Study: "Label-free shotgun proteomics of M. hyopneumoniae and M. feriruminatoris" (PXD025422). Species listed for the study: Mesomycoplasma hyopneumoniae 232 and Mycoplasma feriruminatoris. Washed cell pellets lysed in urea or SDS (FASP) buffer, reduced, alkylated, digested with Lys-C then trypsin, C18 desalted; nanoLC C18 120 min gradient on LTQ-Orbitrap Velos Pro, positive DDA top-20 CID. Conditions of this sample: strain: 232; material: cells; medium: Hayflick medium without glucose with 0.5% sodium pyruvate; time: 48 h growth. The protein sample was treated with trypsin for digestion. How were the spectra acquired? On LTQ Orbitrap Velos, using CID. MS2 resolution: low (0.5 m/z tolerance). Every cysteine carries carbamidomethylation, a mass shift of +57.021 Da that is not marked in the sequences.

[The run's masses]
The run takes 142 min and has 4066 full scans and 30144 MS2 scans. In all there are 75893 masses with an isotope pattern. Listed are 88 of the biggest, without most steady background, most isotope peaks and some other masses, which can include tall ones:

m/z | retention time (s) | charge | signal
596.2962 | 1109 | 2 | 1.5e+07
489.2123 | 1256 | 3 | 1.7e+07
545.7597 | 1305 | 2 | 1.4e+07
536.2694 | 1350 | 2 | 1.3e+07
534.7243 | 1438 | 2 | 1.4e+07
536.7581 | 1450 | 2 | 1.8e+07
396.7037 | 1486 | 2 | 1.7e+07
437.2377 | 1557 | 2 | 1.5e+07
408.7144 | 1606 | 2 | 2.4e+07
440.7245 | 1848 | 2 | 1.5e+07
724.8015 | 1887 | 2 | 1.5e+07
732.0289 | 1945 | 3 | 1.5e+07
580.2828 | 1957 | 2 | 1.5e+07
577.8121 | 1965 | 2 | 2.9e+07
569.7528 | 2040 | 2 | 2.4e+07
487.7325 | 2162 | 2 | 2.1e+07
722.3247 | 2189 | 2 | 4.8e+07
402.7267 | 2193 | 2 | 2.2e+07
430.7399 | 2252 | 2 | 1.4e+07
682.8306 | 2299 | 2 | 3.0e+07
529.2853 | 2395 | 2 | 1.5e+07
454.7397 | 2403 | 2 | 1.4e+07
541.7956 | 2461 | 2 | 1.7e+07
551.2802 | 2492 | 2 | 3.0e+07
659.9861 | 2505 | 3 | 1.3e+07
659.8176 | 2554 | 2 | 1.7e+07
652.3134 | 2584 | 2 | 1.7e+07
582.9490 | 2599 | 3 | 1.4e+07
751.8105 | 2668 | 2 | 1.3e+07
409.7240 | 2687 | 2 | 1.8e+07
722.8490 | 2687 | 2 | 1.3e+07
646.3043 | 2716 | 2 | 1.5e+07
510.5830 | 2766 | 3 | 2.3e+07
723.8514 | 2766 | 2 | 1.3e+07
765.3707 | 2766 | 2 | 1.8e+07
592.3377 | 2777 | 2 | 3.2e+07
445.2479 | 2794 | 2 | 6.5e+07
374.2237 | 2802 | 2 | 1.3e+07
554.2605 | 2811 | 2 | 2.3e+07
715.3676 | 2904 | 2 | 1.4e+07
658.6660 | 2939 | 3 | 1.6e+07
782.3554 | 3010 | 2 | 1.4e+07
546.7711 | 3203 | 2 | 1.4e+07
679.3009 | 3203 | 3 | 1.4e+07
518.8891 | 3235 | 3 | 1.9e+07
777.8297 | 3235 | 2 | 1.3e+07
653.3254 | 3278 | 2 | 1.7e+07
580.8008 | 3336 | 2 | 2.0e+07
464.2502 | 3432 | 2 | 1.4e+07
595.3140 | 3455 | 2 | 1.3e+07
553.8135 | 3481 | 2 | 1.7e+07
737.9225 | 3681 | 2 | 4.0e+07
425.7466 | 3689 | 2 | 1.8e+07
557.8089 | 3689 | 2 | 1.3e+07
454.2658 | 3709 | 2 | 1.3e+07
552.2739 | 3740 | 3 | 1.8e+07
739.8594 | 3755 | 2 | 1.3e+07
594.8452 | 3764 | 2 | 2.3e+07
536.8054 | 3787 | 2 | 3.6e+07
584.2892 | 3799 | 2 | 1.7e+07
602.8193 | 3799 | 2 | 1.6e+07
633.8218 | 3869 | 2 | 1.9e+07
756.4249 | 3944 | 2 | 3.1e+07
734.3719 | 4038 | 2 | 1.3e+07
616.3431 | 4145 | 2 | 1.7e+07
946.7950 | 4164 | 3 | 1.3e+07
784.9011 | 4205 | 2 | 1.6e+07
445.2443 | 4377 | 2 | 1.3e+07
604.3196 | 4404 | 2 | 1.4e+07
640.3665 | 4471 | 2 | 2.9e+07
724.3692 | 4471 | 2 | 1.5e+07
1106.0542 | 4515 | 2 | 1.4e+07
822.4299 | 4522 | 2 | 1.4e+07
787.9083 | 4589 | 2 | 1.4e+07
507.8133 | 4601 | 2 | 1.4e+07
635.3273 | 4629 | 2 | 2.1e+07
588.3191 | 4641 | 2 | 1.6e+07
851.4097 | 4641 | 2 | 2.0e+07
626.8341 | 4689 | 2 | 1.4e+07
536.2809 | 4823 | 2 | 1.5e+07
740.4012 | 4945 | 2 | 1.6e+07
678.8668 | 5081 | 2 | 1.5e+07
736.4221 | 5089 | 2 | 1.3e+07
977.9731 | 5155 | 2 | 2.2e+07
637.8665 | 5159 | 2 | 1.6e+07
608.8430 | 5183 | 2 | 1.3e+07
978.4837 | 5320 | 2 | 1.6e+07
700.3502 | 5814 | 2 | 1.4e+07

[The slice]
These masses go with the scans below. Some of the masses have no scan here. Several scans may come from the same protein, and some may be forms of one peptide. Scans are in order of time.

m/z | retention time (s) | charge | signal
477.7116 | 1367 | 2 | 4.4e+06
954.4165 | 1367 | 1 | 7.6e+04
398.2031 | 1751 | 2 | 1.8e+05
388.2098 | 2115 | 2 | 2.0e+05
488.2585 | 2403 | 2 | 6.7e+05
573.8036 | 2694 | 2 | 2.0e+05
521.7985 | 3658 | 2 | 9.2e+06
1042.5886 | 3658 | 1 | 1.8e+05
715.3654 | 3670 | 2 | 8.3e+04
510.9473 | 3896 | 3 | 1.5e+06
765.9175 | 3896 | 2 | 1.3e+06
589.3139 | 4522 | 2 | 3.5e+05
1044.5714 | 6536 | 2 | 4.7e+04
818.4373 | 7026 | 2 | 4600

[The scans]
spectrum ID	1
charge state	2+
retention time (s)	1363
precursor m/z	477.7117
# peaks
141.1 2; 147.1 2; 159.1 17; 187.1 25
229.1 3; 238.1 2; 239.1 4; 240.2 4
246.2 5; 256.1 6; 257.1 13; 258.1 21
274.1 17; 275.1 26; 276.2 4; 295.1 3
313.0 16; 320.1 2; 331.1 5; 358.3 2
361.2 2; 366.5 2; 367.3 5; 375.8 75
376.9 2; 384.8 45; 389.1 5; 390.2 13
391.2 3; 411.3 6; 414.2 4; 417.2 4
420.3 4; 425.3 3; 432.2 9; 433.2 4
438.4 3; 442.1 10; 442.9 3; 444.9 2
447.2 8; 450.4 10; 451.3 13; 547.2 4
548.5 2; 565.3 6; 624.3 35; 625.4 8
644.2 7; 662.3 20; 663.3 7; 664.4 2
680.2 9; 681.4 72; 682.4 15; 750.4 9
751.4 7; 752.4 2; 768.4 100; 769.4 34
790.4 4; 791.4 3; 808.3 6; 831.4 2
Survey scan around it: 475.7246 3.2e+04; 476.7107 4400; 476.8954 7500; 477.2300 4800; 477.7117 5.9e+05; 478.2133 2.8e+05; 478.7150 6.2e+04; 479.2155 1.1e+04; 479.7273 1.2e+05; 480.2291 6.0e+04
Annotated peaks: 147.1 y1 | 159.1 a2 | 187.1 b2 | 239.1 y4++ | 246.2 a3 | 256.1 b3-H2O | 257.1 y2-H2O | 258.1 y2-NH3 | 274.1 b3 | 275.1 y2 | 313.0 b4-H2O or y5++ | 331.1 b4 | 375.8 y7-H2O++ | 384.8 y7++ | 390.2 y3 | 391.2 y3 M+1 | 547.2 b6-H2O | 565.3 b6 | 624.3 y5 | 625.4 y5 M+1 | 662.3 b7-H2O | 680.2 b7 | 681.4 y6 | 682.4 y6 M+1 | 750.4 y7-H2O | 768.4 y7 | 769.4 y7 M+1 | 790.4 b8-H2O | 808.3 b8
ID: DASGFSDQK
Assignment confidence: 0.99
Close rivals: n/a
Source protein: L-lactate dehydrogenase (ldh, P0C0J2, Mesomycoplasma hyopneumoniae)

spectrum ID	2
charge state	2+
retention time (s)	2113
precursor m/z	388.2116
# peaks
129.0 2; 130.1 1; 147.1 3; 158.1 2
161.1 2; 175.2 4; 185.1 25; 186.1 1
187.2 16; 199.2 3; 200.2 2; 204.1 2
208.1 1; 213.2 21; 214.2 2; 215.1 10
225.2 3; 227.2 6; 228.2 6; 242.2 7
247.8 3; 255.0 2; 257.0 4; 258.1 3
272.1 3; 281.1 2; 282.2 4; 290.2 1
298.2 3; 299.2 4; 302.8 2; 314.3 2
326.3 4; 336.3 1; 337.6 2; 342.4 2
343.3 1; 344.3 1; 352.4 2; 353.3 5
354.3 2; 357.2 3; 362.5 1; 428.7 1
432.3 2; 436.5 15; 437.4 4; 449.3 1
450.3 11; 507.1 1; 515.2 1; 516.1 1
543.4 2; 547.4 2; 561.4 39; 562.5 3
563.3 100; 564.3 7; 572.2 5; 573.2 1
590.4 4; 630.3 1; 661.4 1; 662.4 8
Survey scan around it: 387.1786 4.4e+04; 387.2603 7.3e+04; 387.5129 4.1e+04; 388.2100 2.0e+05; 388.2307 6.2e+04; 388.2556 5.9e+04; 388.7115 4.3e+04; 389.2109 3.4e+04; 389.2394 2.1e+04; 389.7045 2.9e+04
Annotated peaks: no ion series assigned
ID: unknown

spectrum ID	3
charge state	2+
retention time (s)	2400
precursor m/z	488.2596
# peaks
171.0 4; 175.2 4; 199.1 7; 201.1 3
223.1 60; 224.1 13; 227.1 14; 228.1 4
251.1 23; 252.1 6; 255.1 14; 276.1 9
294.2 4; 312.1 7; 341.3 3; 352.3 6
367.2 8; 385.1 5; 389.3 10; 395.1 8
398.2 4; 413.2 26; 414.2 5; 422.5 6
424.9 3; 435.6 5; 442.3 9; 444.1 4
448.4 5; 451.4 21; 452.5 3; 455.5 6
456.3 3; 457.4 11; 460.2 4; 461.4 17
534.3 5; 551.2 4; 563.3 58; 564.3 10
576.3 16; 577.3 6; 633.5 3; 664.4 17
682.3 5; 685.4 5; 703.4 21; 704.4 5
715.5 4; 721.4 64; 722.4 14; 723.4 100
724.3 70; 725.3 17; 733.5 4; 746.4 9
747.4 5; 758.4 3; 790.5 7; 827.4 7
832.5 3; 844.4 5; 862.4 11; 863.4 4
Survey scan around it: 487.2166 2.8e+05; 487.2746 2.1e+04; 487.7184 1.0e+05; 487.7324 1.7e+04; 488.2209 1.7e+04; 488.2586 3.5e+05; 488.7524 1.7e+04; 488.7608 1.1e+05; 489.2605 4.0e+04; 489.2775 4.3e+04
Annotated peaks: no ion series assigned
ID: no confident match

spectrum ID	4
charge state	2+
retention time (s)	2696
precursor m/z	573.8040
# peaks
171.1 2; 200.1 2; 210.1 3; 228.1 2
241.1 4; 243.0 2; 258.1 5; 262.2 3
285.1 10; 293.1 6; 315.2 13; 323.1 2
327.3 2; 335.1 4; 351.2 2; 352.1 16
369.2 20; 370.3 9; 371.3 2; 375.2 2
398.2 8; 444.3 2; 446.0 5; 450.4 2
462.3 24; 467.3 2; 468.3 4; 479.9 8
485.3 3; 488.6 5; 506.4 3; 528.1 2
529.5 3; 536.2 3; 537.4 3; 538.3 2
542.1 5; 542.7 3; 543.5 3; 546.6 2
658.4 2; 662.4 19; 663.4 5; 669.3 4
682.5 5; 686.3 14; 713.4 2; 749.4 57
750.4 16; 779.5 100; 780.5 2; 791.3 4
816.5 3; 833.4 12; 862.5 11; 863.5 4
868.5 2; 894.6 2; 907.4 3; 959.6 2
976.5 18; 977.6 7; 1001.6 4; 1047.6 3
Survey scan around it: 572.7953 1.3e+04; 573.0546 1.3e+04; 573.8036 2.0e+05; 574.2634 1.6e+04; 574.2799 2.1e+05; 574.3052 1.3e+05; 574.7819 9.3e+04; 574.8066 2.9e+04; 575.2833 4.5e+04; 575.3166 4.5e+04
Annotated peaks: 171.1 b2 | 262.2 y2 | 285.1 b3 | 375.2 y3 | 398.2 b4 | 467.3 b5-H2O | 468.3 b5-NH3 | 485.3 b5 | 662.4 y6 | 663.4 y6 M+1 | 749.4 y7 | 750.4 y7 M+1 | 862.5 y8 | 863.5 y8 M+1 | 868.5 b9-NH3 | 976.5 y9 | 977.6 y9 M+1 | 1047.6 y10
ID: VANLSSEALDK
Assignment confidence: 0.99
Close rivals: n/a
Source protein: tRNA uridine 5-carboxymethylaminomethyl modification enzyme MnmG (mnmG, Q602E7, Mesomycoplasma hyopneumoniae)

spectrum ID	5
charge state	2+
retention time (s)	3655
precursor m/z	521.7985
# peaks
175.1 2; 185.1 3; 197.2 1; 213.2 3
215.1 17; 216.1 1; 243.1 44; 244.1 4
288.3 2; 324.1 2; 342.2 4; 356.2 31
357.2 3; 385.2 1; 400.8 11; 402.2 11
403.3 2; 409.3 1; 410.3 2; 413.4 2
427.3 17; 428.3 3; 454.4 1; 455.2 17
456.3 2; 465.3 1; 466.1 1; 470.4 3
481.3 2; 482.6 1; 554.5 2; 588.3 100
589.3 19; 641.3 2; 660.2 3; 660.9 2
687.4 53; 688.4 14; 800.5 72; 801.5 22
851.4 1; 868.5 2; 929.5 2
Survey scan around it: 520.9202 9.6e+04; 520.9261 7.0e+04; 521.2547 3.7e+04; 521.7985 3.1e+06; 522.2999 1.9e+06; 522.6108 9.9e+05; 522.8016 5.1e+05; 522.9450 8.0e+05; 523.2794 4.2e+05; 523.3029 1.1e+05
Annotated peaks: 175.1 y1 | 215.1 a2 | 243.1 b2 | 288.3 y2 | 356.2 b3 | 357.2 b3 M+1 | 400.8 y7++ | 402.2 y3 | 403.3 y3 M+1 | 427.3 a4 | 455.2 b4 | 456.3 b4 M+1 | 588.3 y5 | 589.3 y5 M+1 | 687.4 y6 | 688.4 y6 M+1 | 800.5 y7 | 801.5 y7 M+1 | 868.5 b8 | 929.5 y8
ID: LELVADNIR
Assignment confidence: 0.99
Close rivals: n/a
Source protein: L-lactate dehydrogenase (ldh, P0C0J2, Mesomycoplasma hyopneumoniae)

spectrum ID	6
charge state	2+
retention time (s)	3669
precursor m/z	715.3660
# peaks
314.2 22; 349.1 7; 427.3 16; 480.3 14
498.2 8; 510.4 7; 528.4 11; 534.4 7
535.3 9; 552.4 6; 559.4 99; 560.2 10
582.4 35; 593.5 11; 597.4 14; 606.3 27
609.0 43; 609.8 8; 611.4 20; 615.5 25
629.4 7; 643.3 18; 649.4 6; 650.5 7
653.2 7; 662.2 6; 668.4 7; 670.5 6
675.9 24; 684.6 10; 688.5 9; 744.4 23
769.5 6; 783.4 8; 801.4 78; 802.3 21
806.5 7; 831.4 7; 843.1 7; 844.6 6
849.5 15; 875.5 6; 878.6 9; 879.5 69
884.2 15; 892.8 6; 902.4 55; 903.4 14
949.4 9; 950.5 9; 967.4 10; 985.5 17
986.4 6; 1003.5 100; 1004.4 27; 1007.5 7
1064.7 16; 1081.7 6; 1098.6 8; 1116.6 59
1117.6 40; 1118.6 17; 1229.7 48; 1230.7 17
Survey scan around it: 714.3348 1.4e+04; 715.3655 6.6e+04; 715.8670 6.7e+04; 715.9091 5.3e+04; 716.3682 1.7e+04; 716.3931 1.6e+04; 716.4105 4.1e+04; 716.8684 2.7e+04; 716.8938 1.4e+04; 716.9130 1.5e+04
Annotated peaks: 314.2 b3 | 349.1 y3 | 427.3 b4 | 480.3 y4 | 510.4 b5-H2O | 528.4 b5 | 606.3 y11-H2O++ | 611.4 b6-H2O | 615.5 y11++ | 629.4 b6 | 643.3 y5 | 668.4 b7-H2O | 744.4 y6 | 769.5 b8-H2O | 783.4 y7-H2O | 801.4 y7 | 802.3 y7 M+1 | 902.4 y8 | 903.4 y8 M+1 | 950.5 b9 | 985.5 y9-H2O | 1003.5 y9 | 1004.4 y9 M+1 | 1081.7 b10 | 1098.6 y10-H2O | 1116.6 y10 | 1117.6 y10 M+1 | 1229.7 y11 | 1230.7 y11 M+1
ID: TVIITTGTYMDSK
Assignment confidence: 0.99
Close rivals: n/a
Source protein: tRNA uridine 5-carboxymethylaminomethyl modification enzyme MnmG (mnmG, Q602E7, Mesomycoplasma hyopneumoniae)

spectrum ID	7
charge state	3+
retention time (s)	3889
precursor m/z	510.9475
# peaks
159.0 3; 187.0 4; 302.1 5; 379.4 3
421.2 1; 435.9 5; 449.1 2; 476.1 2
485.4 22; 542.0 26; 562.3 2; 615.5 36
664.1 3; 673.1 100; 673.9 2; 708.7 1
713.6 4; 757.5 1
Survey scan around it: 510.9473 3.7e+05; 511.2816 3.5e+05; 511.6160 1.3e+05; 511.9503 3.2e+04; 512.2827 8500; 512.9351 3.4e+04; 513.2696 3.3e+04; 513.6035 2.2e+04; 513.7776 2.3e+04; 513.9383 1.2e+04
Annotated peaks: 159.0 a2 | 187.0 b2 | 302.1 b3 | 435.9 y8++ | 449.1 b4 | 485.4 y9++ | 542.0 y10++ | 562.3 b5 | 615.5 y11++ | 673.1 y12++ | 757.5 y7
ID: DADFIVITAGRPQK
Assignment confidence: 0.99
Close rivals: n/a
Source protein: L-lactate dehydrogenase (ldh, P0C0J2, Mesomycoplasma hyopneumoniae)

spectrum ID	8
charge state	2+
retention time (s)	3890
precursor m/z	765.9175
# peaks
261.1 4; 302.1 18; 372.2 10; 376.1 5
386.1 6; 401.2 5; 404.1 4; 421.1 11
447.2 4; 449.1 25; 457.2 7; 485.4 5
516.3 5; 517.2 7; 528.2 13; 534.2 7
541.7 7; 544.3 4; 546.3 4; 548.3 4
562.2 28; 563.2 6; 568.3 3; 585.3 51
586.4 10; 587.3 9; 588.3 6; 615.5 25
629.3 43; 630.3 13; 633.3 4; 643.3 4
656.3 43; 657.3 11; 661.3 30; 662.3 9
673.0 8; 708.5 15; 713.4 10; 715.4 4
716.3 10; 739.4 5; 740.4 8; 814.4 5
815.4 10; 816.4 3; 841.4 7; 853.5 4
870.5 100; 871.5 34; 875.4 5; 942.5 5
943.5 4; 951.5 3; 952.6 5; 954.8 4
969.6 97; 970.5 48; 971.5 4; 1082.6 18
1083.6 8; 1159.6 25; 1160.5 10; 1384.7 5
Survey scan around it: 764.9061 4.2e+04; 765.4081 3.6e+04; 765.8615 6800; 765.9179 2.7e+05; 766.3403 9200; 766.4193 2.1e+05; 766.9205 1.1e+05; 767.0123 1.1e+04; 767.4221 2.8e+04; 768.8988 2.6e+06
Same neutral mass as scan 7, at another charge and at about the same time. Recurring here: that scan's b3, b4, b5, y9++, y10++, y11++ and y12++.
Annotated peaks: 302.1 b3 | 372.2 y3 | 421.1 a4 | 449.1 b4 | 485.4 y9++ | 528.2 y4 | 534.2 a5 | 541.7 y10++ | 544.3 b5-H2O | 562.2 b5 | 563.2 b5 M+1 | 568.3 y5-NH3 | 585.3 y5 | 586.4 y5 M+1 | 615.5 y11++ | 629.3 b12++ | 633.3 a6 | 643.3 b6-H2O | 656.3 y6 | 657.3 y6 M+1 | 661.3 b6 | 662.3 b6 M+1 | 673.0 y12++ | 708.5 y13++ | 739.4 y7-H2O | 740.4 y7-NH3 | 853.5 y8-NH3 | 870.5 y8 | 871.5 y8 M+1 | 875.4 b8 | 951.5 y9-H2O | 969.6 y9 | 970.5 y9 M+1 | 1082.6 y10 | 1083.6 y10 M+1 | 1159.6 b11 | 1160.5 b11 M+1 | 1384.7 b13
ID: DADFIVITAGRPQK
Assignment confidence: 0.99
Close rivals: n/a
Source protein: L-lactate dehydrogenase (ldh, P0C0J2, Mesomycoplasma hyopneumoniae)

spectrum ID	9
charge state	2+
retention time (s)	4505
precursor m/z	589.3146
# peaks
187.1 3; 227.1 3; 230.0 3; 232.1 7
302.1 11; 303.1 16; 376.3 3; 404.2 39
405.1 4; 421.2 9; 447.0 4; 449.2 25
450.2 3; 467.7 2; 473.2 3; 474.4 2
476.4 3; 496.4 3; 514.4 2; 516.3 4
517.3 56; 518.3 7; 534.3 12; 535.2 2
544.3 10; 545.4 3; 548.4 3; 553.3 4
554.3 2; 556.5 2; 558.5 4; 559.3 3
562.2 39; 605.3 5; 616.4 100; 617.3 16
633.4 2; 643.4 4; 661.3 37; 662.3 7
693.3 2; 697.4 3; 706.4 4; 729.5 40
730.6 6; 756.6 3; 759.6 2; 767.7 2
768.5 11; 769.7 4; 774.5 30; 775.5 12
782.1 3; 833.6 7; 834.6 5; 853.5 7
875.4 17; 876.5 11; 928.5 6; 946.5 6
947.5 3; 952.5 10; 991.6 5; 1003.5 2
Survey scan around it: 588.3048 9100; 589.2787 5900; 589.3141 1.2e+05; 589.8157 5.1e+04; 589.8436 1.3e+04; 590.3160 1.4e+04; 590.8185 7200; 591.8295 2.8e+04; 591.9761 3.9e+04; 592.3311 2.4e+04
Relative to scan 8, the neutral mass is about 353.21 Da lighter. The peaks in common include scan 8's b3, b4, b5, b6 and b8. Moved by the same mass: that scan's y5 to 232.1 (y2 here), y6 to 303.1 (y3 here), y8 to 517.3 (y5 here), y9 to 616.4 (y6 here), y10 to 729.5 (y7 here).
Annotated peaks: 187.1 b2 | 232.1 y2 | 302.1 b3 | 303.1 y3 | 404.2 y4 | 405.1 y4 M+1 | 421.2 a4 | 449.2 b4 | 450.2 b4 M+1 | 517.3 y5 | 518.3 y5 M+1 | 534.3 a5 | 544.3 b5-H2O | 545.4 b5-H2O M+1 | 562.2 b5 | 616.4 y6 | 617.3 y6 M+1 | 643.4 b6-H2O | 661.3 b6 | 662.3 b6 M+1 | 729.5 y7 | 730.6 y7 M+1 | 774.5 b7 | 775.5 b7 M+1 | 875.4 b8 | 876.5 y8 | 928.5 b9-H2O | 946.5 b9 | 947.5 b9 M+1 | 991.6 y9 | 1003.5 b10
ID: DADFIVITAGR
Assignment confidence: 0.99
Close rivals: n/a
Source protein: L-lactate dehydrogenase (ldh, P0C0J2, Mesomycoplasma hyopneumoniae)

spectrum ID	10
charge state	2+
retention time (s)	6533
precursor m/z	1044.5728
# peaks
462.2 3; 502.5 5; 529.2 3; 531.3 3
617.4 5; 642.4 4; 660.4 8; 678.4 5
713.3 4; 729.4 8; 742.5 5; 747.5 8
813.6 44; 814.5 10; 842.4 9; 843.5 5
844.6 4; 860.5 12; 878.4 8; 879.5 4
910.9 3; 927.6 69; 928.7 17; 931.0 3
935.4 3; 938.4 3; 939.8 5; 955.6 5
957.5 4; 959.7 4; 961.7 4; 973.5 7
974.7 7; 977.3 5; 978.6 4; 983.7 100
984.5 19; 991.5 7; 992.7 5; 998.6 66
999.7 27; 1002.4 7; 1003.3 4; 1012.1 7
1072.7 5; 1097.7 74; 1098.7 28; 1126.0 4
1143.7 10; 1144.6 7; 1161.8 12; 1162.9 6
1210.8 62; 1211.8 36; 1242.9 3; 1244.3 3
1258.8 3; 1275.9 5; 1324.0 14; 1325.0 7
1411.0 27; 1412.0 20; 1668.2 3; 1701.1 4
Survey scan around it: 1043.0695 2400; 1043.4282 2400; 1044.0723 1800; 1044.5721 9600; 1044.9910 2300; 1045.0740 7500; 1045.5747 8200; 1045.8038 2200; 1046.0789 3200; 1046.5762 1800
Annotated peaks: 502.5 y4 | 617.4 y5 | 660.4 b7-H2O | 678.4 b7 | 747.5 b8-H2O | 813.6 y7 | 814.5 y7 M+1 | 860.5 b9-H2O | 878.4 b9 | 879.5 b9 M+1 | 927.6 y8 | 928.7 y8 M+1 | 973.5 b10-H2O | 991.5 b10 | 992.7 b10 M+1 | 998.6 y9 | 999.7 y9 M+1 | 1072.7 b11-H2O | 1097.7 y10 | 1098.7 y10 M+1 | 1143.7 b12-H2O | 1144.6 b12-H2O M+1 | 1161.8 b12 | 1162.9 b12 M+1 | 1210.8 y11 | 1211.8 y11 M+1 | 1258.8 b13-NH3 | 1324.0 y12 | 1325.0 y12 M+1 | 1411.0 y13 | 1412.0 y13 M+1 | 1668.2 y16
ID: ESGFSGISIIVANPVDIITR
Assignment confidence: 0.99
Close rivals: n/a
Source protein: L-lactate dehydrogenase (ldh, P0C0J2, Mesomycoplasma hyopneumoniae)

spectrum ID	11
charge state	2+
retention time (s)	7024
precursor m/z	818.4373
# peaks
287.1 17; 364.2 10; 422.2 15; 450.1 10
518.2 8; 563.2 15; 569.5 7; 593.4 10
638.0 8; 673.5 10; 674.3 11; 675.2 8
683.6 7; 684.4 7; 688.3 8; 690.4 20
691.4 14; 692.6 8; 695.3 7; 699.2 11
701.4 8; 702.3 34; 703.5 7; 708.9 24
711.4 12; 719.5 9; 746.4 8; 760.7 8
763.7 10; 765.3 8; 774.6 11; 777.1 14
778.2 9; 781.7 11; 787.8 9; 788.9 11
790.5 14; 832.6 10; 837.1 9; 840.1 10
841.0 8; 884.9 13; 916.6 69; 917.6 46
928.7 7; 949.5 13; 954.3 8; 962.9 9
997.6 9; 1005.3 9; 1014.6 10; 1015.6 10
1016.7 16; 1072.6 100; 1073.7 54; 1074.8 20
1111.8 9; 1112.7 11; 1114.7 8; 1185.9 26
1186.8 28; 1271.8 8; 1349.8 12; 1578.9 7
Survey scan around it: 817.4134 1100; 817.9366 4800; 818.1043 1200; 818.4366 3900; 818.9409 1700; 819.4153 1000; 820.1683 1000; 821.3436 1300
Annotated peaks: 287.1 b3 | 422.2 a4 | 450.1 b4 | 563.2 b5 | 593.4 y11++ | 690.4 y6 | 701.4 b7-H2O | 702.3 b7-NH3 | 719.5 b7 | 832.6 b8 | 916.6 y8 | 917.6 y8 M+1 | 928.7 b9-NH3 | 997.6 y9-H2O | 1015.6 y9 | 1072.6 y10 | 1073.7 y10 M+1 | 1185.9 y11
ID: NDGYIGVLIDDLVTK at M+1
Assignment confidence: 0.99
Close rivals: n/a
Source protein: tRNA uridine 5-carboxymethylaminomethyl modification enzyme MnmG (mnmG, Q602E7, Mesomycoplasma hyopneumoniae)

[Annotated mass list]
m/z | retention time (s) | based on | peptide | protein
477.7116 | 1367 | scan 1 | DASGFSDQK | ldh
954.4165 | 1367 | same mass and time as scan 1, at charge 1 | DASGFSDQK | ldh
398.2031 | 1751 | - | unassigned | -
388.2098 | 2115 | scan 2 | unassigned | -
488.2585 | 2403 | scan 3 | unassigned | -
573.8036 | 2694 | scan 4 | VANLSSEALDK | mnmG
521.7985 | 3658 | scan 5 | LELVADNIR | ldh
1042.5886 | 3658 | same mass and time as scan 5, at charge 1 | LELVADNIR | ldh
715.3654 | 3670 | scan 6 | TVIITTGTYMDSK | mnmG
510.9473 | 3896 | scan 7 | DADFIVITAGRPQK | ldh
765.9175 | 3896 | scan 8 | DADFIVITAGRPQK | ldh
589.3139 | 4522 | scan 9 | DADFIVITAGR | ldh
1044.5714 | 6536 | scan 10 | ESGFSGISIIVANPVDIITR | ldh
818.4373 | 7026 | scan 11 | NDGYIGVLIDDLVTK at M+1 | mnmG

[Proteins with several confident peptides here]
- Scans 1, 5, 7, 8, 9 and 10: 5 peptides of L-lactate dehydrogenase (ldh, P0C0J2, Mesomycoplasma hyopneumoniae). These scans cover residues 71-84, 90-98, 109-128 and 132-140 of its 315 residues.
- Scans 4, 6 and 11: 3 peptides of tRNA uridine 5-carboxymethylaminomethyl modification enzyme MnmG (mnmG, Q602E7, Mesomycoplasma hyopneumoniae). These scans cover residues 155-167, 410-424 and 568-578 of its 619 residues.